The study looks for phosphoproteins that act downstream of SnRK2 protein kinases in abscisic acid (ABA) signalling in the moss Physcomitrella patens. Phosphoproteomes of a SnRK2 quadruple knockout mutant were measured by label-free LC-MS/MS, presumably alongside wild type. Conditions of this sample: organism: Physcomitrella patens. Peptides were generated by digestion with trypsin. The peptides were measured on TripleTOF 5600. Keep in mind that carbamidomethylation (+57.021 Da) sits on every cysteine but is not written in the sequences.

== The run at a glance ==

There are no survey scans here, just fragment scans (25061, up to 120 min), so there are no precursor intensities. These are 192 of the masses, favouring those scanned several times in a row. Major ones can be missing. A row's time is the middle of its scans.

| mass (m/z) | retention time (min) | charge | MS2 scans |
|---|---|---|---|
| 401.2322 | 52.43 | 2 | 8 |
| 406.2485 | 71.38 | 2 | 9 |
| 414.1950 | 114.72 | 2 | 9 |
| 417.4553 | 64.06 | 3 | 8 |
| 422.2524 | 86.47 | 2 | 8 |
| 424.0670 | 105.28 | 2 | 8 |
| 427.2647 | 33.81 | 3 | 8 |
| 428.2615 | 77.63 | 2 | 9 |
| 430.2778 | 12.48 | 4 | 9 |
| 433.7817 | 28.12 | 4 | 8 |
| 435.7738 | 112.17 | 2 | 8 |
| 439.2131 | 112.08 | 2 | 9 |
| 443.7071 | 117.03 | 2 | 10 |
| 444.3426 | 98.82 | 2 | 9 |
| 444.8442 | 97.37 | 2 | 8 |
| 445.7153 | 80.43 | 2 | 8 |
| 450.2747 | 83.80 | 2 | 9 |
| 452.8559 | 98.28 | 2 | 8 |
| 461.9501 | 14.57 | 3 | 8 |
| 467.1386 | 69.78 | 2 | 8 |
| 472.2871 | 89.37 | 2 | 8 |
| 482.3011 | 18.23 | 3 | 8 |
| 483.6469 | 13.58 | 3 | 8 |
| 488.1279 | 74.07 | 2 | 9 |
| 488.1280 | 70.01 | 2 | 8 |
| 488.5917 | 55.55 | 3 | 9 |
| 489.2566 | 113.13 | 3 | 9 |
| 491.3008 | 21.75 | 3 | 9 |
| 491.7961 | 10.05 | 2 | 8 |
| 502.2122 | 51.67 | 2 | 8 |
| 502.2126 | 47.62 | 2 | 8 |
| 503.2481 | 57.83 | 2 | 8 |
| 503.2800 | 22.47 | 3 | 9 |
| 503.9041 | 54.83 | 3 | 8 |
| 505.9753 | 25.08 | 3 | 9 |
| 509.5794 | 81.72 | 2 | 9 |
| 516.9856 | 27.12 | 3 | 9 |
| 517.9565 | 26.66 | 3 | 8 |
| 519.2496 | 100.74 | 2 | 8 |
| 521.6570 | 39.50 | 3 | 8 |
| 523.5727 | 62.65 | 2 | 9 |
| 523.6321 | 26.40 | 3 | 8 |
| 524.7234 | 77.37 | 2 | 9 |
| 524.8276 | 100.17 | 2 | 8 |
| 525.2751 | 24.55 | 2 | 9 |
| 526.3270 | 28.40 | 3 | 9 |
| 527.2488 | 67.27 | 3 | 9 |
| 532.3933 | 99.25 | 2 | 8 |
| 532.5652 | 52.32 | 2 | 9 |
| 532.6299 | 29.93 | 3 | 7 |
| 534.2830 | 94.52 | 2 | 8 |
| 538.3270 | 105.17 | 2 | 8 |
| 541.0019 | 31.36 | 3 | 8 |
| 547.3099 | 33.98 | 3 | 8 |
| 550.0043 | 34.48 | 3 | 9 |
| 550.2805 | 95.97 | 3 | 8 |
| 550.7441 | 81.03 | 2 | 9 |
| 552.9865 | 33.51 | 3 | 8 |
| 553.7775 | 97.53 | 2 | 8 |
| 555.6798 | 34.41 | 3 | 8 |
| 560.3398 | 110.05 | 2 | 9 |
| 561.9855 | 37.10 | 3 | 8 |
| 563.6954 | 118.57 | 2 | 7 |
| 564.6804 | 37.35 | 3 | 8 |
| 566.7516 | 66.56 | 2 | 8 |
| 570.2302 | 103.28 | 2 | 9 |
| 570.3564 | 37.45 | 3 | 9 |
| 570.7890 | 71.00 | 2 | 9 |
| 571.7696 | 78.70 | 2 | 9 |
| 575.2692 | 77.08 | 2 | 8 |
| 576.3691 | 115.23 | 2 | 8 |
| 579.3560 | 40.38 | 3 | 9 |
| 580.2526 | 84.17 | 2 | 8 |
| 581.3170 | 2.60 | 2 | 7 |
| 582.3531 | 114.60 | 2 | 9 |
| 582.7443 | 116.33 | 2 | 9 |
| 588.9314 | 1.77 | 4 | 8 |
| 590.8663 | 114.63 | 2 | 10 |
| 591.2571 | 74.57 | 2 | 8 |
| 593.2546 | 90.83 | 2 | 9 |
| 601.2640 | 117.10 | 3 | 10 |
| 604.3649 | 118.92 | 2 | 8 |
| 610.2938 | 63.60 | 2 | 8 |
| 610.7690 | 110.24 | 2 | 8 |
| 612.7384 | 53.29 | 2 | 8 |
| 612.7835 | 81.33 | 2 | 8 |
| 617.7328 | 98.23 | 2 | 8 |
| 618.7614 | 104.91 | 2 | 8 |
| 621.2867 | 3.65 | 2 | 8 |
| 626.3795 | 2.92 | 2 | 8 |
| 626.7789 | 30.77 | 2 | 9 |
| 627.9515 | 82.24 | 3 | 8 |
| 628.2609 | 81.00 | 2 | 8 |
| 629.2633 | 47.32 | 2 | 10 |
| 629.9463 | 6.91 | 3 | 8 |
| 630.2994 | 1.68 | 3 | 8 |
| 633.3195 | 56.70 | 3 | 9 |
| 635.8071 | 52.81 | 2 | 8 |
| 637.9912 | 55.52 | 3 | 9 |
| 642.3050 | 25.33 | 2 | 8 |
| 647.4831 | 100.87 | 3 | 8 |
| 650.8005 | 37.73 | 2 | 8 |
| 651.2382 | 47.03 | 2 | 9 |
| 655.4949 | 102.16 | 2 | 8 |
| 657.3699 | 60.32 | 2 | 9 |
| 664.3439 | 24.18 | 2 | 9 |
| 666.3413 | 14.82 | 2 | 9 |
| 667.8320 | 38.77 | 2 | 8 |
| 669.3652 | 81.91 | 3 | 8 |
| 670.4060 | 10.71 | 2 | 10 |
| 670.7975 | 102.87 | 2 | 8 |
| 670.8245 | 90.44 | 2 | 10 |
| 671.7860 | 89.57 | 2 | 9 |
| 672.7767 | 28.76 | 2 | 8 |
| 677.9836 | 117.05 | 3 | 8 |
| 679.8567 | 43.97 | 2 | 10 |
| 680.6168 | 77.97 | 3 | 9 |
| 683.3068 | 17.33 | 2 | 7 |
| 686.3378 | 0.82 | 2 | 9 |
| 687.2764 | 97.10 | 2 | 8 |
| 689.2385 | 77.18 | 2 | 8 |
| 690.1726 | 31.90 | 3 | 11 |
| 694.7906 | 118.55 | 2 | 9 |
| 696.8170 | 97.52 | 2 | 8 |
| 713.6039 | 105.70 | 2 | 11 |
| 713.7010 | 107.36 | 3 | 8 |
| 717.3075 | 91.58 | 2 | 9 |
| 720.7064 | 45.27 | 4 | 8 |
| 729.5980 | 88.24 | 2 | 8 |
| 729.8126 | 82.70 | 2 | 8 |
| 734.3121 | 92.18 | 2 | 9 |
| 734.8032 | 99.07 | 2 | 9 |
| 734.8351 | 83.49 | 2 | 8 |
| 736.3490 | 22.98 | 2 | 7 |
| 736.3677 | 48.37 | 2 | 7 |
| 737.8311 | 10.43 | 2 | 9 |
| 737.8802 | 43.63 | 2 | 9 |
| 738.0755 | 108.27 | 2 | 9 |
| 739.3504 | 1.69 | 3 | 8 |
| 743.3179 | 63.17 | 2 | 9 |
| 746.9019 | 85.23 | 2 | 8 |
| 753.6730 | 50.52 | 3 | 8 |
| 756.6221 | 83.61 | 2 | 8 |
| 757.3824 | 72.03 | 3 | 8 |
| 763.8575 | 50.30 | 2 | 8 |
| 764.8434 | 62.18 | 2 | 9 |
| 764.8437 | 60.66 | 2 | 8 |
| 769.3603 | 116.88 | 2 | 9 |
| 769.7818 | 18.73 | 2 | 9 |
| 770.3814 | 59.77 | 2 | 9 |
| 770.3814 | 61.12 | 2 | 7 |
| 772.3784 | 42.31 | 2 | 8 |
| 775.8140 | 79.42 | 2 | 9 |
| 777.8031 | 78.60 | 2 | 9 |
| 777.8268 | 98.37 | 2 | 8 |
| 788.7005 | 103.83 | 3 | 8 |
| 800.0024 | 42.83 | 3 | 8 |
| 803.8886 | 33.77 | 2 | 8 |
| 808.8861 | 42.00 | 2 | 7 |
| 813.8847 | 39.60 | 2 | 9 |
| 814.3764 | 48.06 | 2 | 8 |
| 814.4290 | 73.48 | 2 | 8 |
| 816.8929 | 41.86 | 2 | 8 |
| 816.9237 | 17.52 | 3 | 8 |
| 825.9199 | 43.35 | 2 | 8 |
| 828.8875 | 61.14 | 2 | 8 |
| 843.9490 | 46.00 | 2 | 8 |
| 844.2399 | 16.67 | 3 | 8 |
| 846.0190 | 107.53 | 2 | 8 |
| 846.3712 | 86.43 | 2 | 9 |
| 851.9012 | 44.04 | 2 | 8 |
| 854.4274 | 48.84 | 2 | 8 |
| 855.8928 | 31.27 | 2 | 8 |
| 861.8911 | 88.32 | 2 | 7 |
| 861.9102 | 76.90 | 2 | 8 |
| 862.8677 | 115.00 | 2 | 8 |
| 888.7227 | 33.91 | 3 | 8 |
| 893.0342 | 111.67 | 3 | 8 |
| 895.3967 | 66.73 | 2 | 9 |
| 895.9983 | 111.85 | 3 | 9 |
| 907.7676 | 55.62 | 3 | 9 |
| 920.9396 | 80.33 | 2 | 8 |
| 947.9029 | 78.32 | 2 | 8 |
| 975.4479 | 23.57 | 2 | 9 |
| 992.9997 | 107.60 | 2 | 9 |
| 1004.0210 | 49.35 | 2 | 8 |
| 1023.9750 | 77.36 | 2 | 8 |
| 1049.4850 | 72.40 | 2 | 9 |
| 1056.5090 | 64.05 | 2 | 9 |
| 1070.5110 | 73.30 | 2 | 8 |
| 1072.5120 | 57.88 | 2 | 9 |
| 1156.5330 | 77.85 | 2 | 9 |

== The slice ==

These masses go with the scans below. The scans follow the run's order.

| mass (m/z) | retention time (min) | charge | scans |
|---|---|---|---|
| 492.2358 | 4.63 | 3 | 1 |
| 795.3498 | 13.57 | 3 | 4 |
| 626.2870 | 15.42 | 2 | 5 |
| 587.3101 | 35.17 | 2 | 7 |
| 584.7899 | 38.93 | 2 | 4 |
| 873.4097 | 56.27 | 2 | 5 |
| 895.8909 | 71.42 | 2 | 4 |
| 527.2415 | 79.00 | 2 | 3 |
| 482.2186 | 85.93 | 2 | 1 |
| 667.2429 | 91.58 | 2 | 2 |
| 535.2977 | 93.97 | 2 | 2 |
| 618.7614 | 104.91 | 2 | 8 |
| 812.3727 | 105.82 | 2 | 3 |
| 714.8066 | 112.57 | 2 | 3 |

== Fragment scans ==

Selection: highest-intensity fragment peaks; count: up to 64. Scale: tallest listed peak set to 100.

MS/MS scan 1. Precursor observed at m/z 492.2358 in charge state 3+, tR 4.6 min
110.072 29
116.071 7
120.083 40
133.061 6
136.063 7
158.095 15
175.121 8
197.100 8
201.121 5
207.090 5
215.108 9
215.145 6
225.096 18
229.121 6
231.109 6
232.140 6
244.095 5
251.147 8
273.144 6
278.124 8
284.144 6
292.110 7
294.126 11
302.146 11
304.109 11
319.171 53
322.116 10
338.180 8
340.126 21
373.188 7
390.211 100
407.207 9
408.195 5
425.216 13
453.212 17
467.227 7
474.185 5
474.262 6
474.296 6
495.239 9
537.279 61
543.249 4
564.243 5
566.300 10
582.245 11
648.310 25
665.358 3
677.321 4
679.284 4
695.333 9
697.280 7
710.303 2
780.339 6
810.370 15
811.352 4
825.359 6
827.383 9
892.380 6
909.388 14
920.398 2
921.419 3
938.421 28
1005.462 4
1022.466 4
What each peak is:
m/z 110.072: immonium H
m/z 120.083: immonium F
m/z 158.095: y1-NH3
m/z 175.121: y1
m/z 201.121: a2
m/z 207.090: int SH-H2O
m/z 225.096: int SH
m/z 229.121: b2
m/z 232.140: y2
m/z 244.095: int DQ
m/z 302.146: y3-NH3
m/z 319.171: y3
m/z 322.116: int DSH-H2O
m/z 340.126: int DSH
m/z 373.188: y4-NH3
m/z 390.211: y4
m/z 425.216: a4
m/z 453.212: b4
m/z 467.227: int SHLE
m/z 537.279: y5
m/z 543.249: b9^2
m/z 566.300: b5
m/z 648.310: y6-NH3
m/z 677.321: b6-H2O
m/z 695.333: b6
m/z 810.370: b7
m/z 892.380: y8-NH3
m/z 909.388: y8
m/z 920.398: b8-H2O
m/z 938.421: b8
m/z 1005.462: y9-NH3
Rank 1: LDSHLEDQFASGR (70%); alternatively LDSHIEDQFASGR (30%)
These differ only by I and L, which have the same mass.

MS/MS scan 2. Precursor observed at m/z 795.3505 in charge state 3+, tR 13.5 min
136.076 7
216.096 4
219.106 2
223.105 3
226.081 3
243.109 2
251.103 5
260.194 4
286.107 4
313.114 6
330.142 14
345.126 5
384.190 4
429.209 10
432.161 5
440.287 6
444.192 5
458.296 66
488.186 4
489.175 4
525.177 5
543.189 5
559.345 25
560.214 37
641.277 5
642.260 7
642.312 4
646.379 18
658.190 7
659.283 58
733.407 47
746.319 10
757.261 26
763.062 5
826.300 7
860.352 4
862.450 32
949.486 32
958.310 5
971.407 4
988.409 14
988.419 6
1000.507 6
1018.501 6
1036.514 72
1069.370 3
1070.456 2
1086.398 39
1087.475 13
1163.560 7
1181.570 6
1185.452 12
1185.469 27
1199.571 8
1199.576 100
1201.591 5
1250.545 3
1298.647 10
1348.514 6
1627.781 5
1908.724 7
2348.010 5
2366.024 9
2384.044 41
What each peak is:
m/z 136.076: immonium Y
m/z 216.096: int QS
m/z 223.105: int YS-CO
m/z 243.109: int NQ
m/z 251.103: int YS
m/z 260.194: y2
m/z 330.142: int SNQ
m/z 429.209: int VSNQ
m/z 440.287: y4-H2O
m/z 458.296: y4
m/z 489.175: b5-H3PO4
m/z 559.345: y5
m/z 560.214: b6-H3PO4
m/z 646.379: y6
m/z 658.190: b6
m/z 659.283: b7-H3PO4
m/z 733.407: y7
m/z 746.319: b8-H3PO4
m/z 757.261: b7
m/z 860.352: b9-H3PO4
m/z 862.450: y8
m/z 949.486: y9
m/z 988.419: b10-H3PO4
m/z 1018.501: y10-H2O
m/z 1036.514: y10
m/z 1069.370: b10-NH3
m/z 1086.398: b10
m/z 1087.475: b11-H3PO4
m/z 1181.570: y11-H2O
m/z 1185.452: b11
m/z 1199.576: y11
m/z 1250.545: b12-H3PO4
m/z 1298.647: y12
m/z 1348.514: b12
m/z 1627.781: y15
m/z 1908.724: b18-H2O
m/z 2384.044: precursor
Rank 1: S[Phospho]QSM[Oxidation]GAVSNQVYSSESSTPTLK (65%); alternatively SQS[Phospho]M[Oxidation]GAVSNQVYSSESSTPTLK (35%)
Localization is not certain.

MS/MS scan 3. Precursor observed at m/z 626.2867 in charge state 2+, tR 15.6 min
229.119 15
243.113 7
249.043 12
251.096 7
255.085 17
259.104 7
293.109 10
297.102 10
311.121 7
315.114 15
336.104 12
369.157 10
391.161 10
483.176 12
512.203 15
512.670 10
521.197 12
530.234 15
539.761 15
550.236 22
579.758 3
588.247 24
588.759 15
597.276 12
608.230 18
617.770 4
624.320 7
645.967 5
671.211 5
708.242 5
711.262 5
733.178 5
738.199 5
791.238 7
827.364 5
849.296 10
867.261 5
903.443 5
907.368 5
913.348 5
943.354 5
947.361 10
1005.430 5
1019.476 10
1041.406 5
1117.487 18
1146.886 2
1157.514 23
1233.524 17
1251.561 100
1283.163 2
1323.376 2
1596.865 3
What each peak is: none
Rank 1: no reliable match

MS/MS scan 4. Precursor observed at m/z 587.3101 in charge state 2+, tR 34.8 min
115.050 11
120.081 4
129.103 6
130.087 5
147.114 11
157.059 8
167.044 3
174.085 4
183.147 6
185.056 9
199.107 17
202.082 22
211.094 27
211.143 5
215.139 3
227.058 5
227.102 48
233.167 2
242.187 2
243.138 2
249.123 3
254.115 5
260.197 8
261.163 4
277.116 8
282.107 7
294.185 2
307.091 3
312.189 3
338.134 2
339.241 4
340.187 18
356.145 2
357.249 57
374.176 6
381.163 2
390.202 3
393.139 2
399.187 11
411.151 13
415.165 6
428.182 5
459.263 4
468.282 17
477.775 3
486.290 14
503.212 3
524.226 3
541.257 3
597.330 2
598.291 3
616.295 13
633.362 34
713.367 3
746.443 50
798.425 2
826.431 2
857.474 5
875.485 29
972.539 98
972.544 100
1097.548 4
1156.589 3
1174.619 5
What each peak is:
m/z 120.081: immonium F
m/z 129.103: y1-H2O
m/z 130.087: y1-NH3
m/z 147.114: y1
m/z 174.085: a2
m/z 185.056: b2-NH3
m/z 199.107: int PE-CO
m/z 202.082: b2
m/z 211.143: int PL
m/z 227.102: int PE
m/z 242.187: y2-H2O
m/z 249.123: int FE-CO
m/z 260.197: y2
m/z 277.116: int FE
m/z 282.107: b3-NH3
m/z 339.241: y3-H2O
m/z 340.187: int PEI
m/z 357.249: y3
m/z 390.202: int EIF
m/z 411.151: b4-NH3
m/z 428.182: b4
m/z 468.282: y4-H2O
m/z 486.290: y4
m/z 541.257: b5
m/z 616.295: int PEIFE
m/z 633.362: y5
m/z 746.443: y6
m/z 857.474: y7-H2O
m/z 875.485: y7
m/z 972.539: y8
Rank 1: SNPEIFEPLK (99%)

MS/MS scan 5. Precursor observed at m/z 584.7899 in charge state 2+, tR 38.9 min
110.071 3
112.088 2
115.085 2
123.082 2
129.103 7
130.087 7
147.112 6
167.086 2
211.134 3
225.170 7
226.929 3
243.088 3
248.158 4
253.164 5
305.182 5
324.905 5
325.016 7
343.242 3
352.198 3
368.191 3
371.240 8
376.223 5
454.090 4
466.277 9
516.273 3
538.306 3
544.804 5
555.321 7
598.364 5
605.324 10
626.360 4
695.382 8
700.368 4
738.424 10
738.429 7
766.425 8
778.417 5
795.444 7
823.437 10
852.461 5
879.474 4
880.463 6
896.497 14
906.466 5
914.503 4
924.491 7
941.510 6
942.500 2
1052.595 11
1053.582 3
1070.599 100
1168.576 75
What each peak is:
m/z 129.103: y1-H2O
m/z 130.087: y1-NH3
m/z 147.112: y1
m/z 248.158: y2
m/z 253.164: b2-NH3
m/z 305.182: y3
m/z 343.242: a3
m/z 371.240: b3
m/z 376.223: y4
m/z 516.273: y6-H3PO4
m/z 538.306: b5-NH3
m/z 555.321: b5
m/z 598.364: a6
m/z 626.360: b6
m/z 695.382: b7-H3PO4
m/z 700.368: y8-H3PO4
m/z 766.425: b8-H3PO4
m/z 823.437: b9-H3PO4
m/z 914.503: y10-H3PO4
m/z 924.491: b10-H3PO4
m/z 1168.576: precursor
Rank 1: RLTPSAS[Phospho]AGTK (99%)

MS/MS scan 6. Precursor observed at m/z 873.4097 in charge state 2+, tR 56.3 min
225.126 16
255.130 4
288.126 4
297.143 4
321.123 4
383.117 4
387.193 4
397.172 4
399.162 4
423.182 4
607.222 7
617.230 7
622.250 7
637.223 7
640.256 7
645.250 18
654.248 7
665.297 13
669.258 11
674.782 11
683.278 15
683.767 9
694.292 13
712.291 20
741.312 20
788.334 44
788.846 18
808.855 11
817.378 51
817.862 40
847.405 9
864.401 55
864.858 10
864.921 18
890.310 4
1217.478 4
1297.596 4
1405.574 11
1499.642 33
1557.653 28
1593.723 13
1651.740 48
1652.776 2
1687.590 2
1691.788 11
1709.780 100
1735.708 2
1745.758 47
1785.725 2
What each peak is: none
Rank 1: unidentified

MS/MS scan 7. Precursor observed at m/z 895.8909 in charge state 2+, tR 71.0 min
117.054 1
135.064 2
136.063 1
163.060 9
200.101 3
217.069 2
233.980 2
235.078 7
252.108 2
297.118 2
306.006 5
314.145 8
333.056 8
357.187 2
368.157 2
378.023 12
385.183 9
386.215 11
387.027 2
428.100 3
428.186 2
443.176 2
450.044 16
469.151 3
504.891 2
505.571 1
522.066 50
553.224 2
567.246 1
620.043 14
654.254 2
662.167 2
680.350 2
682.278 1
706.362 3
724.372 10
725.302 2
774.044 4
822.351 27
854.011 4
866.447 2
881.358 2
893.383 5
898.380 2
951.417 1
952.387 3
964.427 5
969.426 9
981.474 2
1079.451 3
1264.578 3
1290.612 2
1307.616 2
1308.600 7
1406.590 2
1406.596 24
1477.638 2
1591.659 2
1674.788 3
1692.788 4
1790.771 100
What each peak is:
m/z 200.101: b2
m/z 297.118: b3-NH3
m/z 314.145: b3
m/z 357.187: a4
m/z 368.157: b4-NH3
m/z 385.183: b4
m/z 386.215: y4
m/z 443.176: int PTEN[Deamidated]
m/z 654.254: y6
m/z 724.372: y8-H3PO4
m/z 725.302: y7
m/z 822.351: y8
m/z 866.447: y10-H3PO4
m/z 881.358: b9-NH3
m/z 893.383: y9
m/z 898.380: b9
m/z 951.417: b10-H2O
m/z 952.387: b10-NH3
m/z 964.427: y10
m/z 969.426: b10
m/z 981.474: y11-H3PO4
m/z 1079.451: y11
m/z 1308.600: y14-H3PO4
m/z 1406.596: y14
m/z 1477.638: y15
m/z 1591.659: y16
m/z 1790.771: precursor
Rank 1: AQNAPTEN[Deamidated]AAPAT[Phospho]SPGGR (90%)

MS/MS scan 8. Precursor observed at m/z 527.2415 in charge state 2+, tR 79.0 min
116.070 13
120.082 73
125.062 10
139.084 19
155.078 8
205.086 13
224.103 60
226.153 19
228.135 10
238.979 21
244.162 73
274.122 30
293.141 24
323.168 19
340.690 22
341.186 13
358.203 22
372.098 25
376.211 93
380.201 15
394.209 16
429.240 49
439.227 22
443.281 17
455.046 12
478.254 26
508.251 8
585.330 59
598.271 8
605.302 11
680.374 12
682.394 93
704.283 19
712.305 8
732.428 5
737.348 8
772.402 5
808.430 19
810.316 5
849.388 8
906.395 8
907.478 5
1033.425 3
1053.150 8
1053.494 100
What each peak is:
m/z 120.082: immonium F
m/z 226.153: y2-H2O
m/z 244.162: y2
m/z 274.122: b3-H3PO4
m/z 341.186: y3-NH3
m/z 358.203: y3
m/z 372.098: b3
m/z 376.211: y8-H3PO4^2
m/z 429.240: y4
m/z 439.227: int PGVAN
m/z 478.254: precursor-H3PO4^2
m/z 585.330: y6
m/z 682.394: y7
m/z 808.430: y9-H3PO4
m/z 810.316: b8
m/z 849.388: y8
m/z 906.395: y9
Rank 1: FGS[Phospho]PGVANPK (99%)

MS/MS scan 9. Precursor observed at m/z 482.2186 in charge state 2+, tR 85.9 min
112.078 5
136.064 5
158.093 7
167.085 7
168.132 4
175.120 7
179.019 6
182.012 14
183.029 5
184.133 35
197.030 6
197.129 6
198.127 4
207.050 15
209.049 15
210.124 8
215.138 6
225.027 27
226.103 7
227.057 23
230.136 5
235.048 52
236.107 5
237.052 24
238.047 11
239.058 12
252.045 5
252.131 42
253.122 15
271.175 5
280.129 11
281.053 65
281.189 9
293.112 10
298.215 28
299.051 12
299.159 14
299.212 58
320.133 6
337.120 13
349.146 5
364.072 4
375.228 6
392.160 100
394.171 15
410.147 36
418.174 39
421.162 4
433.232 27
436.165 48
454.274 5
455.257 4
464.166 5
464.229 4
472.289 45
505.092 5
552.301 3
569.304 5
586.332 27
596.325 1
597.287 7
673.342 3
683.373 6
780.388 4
What each peak is:
m/z 158.093: y1-NH3
m/z 175.120: y1
m/z 271.175: y2-NH3
m/z 280.129: b3-H3PO4
m/z 281.053: b2
m/z 375.228: y3
m/z 394.171: b4-H3PO4
m/z 433.232: precursor-H3PO4^2
m/z 454.274: y4-H2O
m/z 455.257: y4-NH3
m/z 472.289: y4
m/z 569.304: y5-NH3
m/z 586.332: y5
m/z 683.373: y6
Rank 1: [Acetyl]-AS[Phospho]PNPSLR (99%)

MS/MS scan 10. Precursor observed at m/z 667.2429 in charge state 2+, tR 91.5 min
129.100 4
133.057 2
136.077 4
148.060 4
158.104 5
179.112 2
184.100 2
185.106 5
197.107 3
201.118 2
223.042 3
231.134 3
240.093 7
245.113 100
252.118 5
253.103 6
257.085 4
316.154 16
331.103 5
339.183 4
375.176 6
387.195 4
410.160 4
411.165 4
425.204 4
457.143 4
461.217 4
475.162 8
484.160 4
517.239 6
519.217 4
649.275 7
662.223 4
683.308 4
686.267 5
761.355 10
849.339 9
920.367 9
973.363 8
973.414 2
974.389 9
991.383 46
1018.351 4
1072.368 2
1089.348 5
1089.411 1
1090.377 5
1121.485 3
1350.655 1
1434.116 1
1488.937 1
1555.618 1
What each peak is:
m/z 136.077: immonium Y
m/z 148.060: y1
m/z 245.113: y2
m/z 316.154: y3
m/z 331.103: b3-H2O
m/z 387.195: y4
m/z 475.162: b5-H3PO4
m/z 686.267: b7-H3PO4
m/z 761.355: y7
m/z 849.339: b8-H3PO4
m/z 920.367: b9-H3PO4
m/z 991.383: b10-H3PO4
m/z 1018.351: b9
m/z 1072.368: b10-NH3
Rank 1: TSCGS[Phospho]PNYAAPE (75%); alternatively TS[Phospho]CGSPNYAAPE (10%)
Localization is not certain.

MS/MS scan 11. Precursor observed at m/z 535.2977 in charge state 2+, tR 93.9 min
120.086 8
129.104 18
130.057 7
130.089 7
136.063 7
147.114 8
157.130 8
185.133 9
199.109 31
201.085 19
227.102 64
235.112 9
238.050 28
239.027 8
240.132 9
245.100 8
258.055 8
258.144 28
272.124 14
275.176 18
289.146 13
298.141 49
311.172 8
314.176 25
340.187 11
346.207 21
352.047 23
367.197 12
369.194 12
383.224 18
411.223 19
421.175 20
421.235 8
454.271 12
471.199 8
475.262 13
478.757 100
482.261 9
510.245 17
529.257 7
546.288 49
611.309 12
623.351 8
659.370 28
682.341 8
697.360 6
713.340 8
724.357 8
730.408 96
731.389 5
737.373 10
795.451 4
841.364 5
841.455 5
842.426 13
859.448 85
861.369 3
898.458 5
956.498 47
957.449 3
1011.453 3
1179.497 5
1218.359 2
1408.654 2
What each peak is:
m/z 130.089: y1-NH3
m/z 147.114: y1
m/z 199.109: int PE-CO
m/z 201.085: int EA
m/z 227.102: int PE
m/z 258.144: y2-NH3
m/z 272.124: int AEA
m/z 275.176: y2
m/z 298.141: int PEA
m/z 340.187: b3
m/z 346.207: y3
m/z 411.223: b4
m/z 478.757: y9^2
m/z 482.261: int PEAIA
m/z 529.257: y5-NH3
m/z 546.288: y5
m/z 659.370: y6
m/z 730.408: y7
m/z 841.455: y8-H2O
m/z 842.426: y8-NH3
m/z 859.448: y8
m/z 956.498: y9
Rank 1: IPEAIAEAQK (99%)

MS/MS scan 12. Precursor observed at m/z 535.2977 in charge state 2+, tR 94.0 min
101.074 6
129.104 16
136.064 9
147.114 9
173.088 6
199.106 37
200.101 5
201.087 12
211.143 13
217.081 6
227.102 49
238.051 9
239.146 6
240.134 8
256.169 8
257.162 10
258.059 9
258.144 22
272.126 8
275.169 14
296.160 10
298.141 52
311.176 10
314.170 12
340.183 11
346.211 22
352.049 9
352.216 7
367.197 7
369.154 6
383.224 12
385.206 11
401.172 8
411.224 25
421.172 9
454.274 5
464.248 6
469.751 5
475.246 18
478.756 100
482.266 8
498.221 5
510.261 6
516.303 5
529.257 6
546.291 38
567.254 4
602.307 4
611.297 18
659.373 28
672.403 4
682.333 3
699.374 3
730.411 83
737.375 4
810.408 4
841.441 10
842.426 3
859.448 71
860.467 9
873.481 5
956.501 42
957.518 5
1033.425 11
The same precursor as scan 11 and at about the same time. Recurring here: that scan's y2, y3, y5, y6, y7, y8, y9 and y9^2.
What each peak is:
m/z 129.104: y1-H2O
m/z 147.114: y1
m/z 199.106: int PE-CO
m/z 200.101: int AQ
m/z 201.087: int EA
m/z 211.143: b2
m/z 227.102: int PE
m/z 257.162: y2-H2O
m/z 258.144: y2-NH3
m/z 272.126: int AEA
m/z 275.169: y2
m/z 296.160: int EAI-H2O
m/z 298.141: int PEA
m/z 314.170: int EAI
m/z 340.183: b3
m/z 346.211: y3
m/z 385.206: int EAIA
m/z 411.224: b4
m/z 469.751: y9-H2O^2
m/z 475.246: y4
m/z 478.756: y9^2
m/z 529.257: y5-NH3
m/z 546.291: y5
m/z 659.373: y6
m/z 730.411: y7
m/z 841.441: y8-H2O
m/z 842.426: y8-NH3
m/z 859.448: y8
m/z 956.501: y9
Rank 1: IPEAIAEAQK (99%)

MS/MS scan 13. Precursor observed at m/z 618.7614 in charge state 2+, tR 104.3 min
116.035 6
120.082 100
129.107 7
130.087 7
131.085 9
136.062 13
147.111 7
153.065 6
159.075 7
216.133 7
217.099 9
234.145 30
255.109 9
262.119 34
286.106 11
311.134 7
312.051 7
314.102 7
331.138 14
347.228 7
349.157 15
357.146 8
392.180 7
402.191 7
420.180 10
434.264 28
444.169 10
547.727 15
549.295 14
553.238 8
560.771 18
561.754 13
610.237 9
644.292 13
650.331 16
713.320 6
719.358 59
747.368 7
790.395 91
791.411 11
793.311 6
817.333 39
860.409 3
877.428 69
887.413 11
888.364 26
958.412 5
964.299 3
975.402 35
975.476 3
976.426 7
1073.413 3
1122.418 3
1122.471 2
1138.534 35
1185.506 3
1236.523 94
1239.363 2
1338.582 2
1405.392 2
What each peak is:
m/z 120.082: immonium F
m/z 130.087: y1-NH3
m/z 147.111: y1
m/z 159.075: int SA
m/z 216.133: y2-H2O
m/z 234.145: y2
m/z 262.119: b3
m/z 331.138: b4-H2O
m/z 347.228: y3
m/z 349.157: b4
m/z 420.180: b5
m/z 434.264: y4
m/z 549.295: y5
m/z 610.237: precursor-NH3^2
m/z 650.331: y6
m/z 719.358: y7-H3PO4
m/z 790.395: y8-H3PO4
m/z 817.333: y7
m/z 877.428: y9-H3PO4
m/z 888.364: y8
m/z 975.402: y9
m/z 1122.471: y10
Rank 1: GGFSAS[Phospho]TDSLSK (95%)

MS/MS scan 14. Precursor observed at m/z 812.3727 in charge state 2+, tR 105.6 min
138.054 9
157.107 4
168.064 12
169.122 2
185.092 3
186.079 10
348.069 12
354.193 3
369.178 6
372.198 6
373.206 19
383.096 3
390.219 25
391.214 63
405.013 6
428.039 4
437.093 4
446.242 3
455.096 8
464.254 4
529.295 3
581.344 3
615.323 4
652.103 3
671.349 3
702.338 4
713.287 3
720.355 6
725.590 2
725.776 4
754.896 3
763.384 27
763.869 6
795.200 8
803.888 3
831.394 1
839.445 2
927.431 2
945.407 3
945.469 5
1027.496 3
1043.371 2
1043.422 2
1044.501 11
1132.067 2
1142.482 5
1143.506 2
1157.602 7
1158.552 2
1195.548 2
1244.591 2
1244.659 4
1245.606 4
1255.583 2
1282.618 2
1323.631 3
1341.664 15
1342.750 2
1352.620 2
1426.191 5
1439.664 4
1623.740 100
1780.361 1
What each peak is:
m/z 157.107: y1-H2O
m/z 185.092: b2
m/z 369.178: b4
m/z 464.254: b5-H2O
m/z 615.323: y6-H3PO4
m/z 671.349: y13-H3PO4^2
m/z 713.287: y6
m/z 763.384: precursor-H3PO4^2
m/z 831.394: y8-H3PO4
m/z 1043.422: y9
m/z 1044.501: y10-H3PO4
m/z 1142.482: y10
m/z 1157.602: y11-H3PO4
m/z 1255.583: y11
m/z 1282.618: b13
m/z 1341.664: y13-H3PO4
m/z 1439.664: y13
m/z 1623.740: precursor
Rank 1: SPPSIVNESSGQVS[Phospho]R (70%); alternatively SPPSIVNESS[Phospho]GQVSR (25%)
Localization is not certain.

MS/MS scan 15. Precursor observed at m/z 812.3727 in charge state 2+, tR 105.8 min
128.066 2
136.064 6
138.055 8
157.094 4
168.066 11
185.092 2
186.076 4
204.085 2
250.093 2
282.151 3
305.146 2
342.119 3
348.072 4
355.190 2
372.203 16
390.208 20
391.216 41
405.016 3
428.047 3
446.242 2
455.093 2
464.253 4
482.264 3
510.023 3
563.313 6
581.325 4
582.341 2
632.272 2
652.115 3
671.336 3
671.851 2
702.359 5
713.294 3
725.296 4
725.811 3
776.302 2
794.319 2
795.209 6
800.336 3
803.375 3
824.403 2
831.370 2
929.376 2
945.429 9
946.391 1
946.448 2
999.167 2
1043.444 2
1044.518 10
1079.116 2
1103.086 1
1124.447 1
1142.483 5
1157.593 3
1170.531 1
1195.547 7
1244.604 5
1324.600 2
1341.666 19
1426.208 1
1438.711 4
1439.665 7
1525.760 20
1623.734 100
What each peak is:
m/z 157.094: a2
m/z 185.092: b2
m/z 342.119: y2
m/z 464.253: b5-H2O
m/z 482.264: b5
m/z 563.313: b6-H2O
m/z 581.325: b6
m/z 671.336: y13-H3PO4^2
m/z 702.359: y7-H3PO4
m/z 713.294: y6
m/z 800.336: y7
m/z 803.375: precursor-H2O^2
m/z 824.403: b8
m/z 929.376: y8
m/z 945.429: y9-H3PO4
m/z 1044.518: y10-H3PO4
m/z 1142.483: y10
m/z 1157.593: y11-H3PO4
m/z 1244.604: y12-H3PO4
m/z 1324.600: y12-H2O
m/z 1341.666: y13-H3PO4
m/z 1438.711: y14-H3PO4
m/z 1439.665: y13
m/z 1623.734: precursor
Rank 1: SPPSIVNESSGQVS[Phospho]R (90%); alternatively SPPSIVNESS[Phospho]GQVSR (5%)
Localization is not certain.

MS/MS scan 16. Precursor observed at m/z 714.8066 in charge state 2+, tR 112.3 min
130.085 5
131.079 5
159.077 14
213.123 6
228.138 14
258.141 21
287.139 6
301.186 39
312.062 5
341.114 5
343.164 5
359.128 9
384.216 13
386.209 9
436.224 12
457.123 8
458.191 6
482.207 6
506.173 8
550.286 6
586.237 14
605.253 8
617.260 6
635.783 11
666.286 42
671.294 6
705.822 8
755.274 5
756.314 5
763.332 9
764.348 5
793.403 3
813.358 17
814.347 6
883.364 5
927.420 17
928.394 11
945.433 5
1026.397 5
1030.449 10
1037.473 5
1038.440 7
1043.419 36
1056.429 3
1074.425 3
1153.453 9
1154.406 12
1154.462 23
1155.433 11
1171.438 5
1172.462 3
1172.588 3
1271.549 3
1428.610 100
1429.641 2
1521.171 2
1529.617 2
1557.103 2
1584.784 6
What each peak is:
m/z 130.085: y1-NH3
m/z 159.077: b2
m/z 258.141: b3
m/z 301.186: y3
m/z 343.164: int VQD
m/z 386.209: b4
m/z 458.191: int VQDD
m/z 482.207: y4
m/z 586.237: y10^2
m/z 635.783: y11^2
m/z 666.286: y6
m/z 671.294: y12^2
m/z 763.332: b7
m/z 813.358: y7
m/z 928.394: y8
m/z 945.433: y9-H3PO4
m/z 1026.397: y9-NH3
m/z 1030.449: b10-H3PO4
m/z 1043.419: y9
m/z 1153.453: y10-H2O
m/z 1154.462: y10-NH3
m/z 1172.588: y11-H3PO4
m/z 1428.610: precursor
Rank 1: SAVQDDFPST[Phospho]PGK (90%); alternatively SAVQDDFPS[Phospho]TPGK (5%)
Localization is not certain.

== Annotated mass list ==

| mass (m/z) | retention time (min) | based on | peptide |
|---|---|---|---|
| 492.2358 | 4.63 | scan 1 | LDSHLEDQFASGR (I or L uncertain) |
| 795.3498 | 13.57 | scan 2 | S[Phospho]QSM[Oxidation]GAVSNQVYSSESSTPTLK (site uncertain) |
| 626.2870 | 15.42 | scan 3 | no label |
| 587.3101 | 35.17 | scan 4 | SNPEIFEPLK |
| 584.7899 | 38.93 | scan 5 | RLTPSAS[Phospho]AGTK |
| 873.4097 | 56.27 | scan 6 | no label |
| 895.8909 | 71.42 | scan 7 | AQNAPTEN[Deamidated]AAPAT[Phospho]SPGGR |
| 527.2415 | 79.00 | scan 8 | FGS[Phospho]PGVANPK |
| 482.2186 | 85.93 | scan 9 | [Acetyl]-AS[Phospho]PNPSLR |
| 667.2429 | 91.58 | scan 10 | TSCGS[Phospho]PNYAAPE (site uncertain) |
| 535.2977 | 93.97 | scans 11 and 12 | IPEAIAEAQK |
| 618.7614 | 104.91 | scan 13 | GGFSAS[Phospho]TDSLSK |
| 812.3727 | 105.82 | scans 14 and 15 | SPPSIVNESSGQVS[Phospho]R (site uncertain) |
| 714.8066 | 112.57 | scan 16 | SAVQDDFPST[Phospho]PGK (site uncertain) |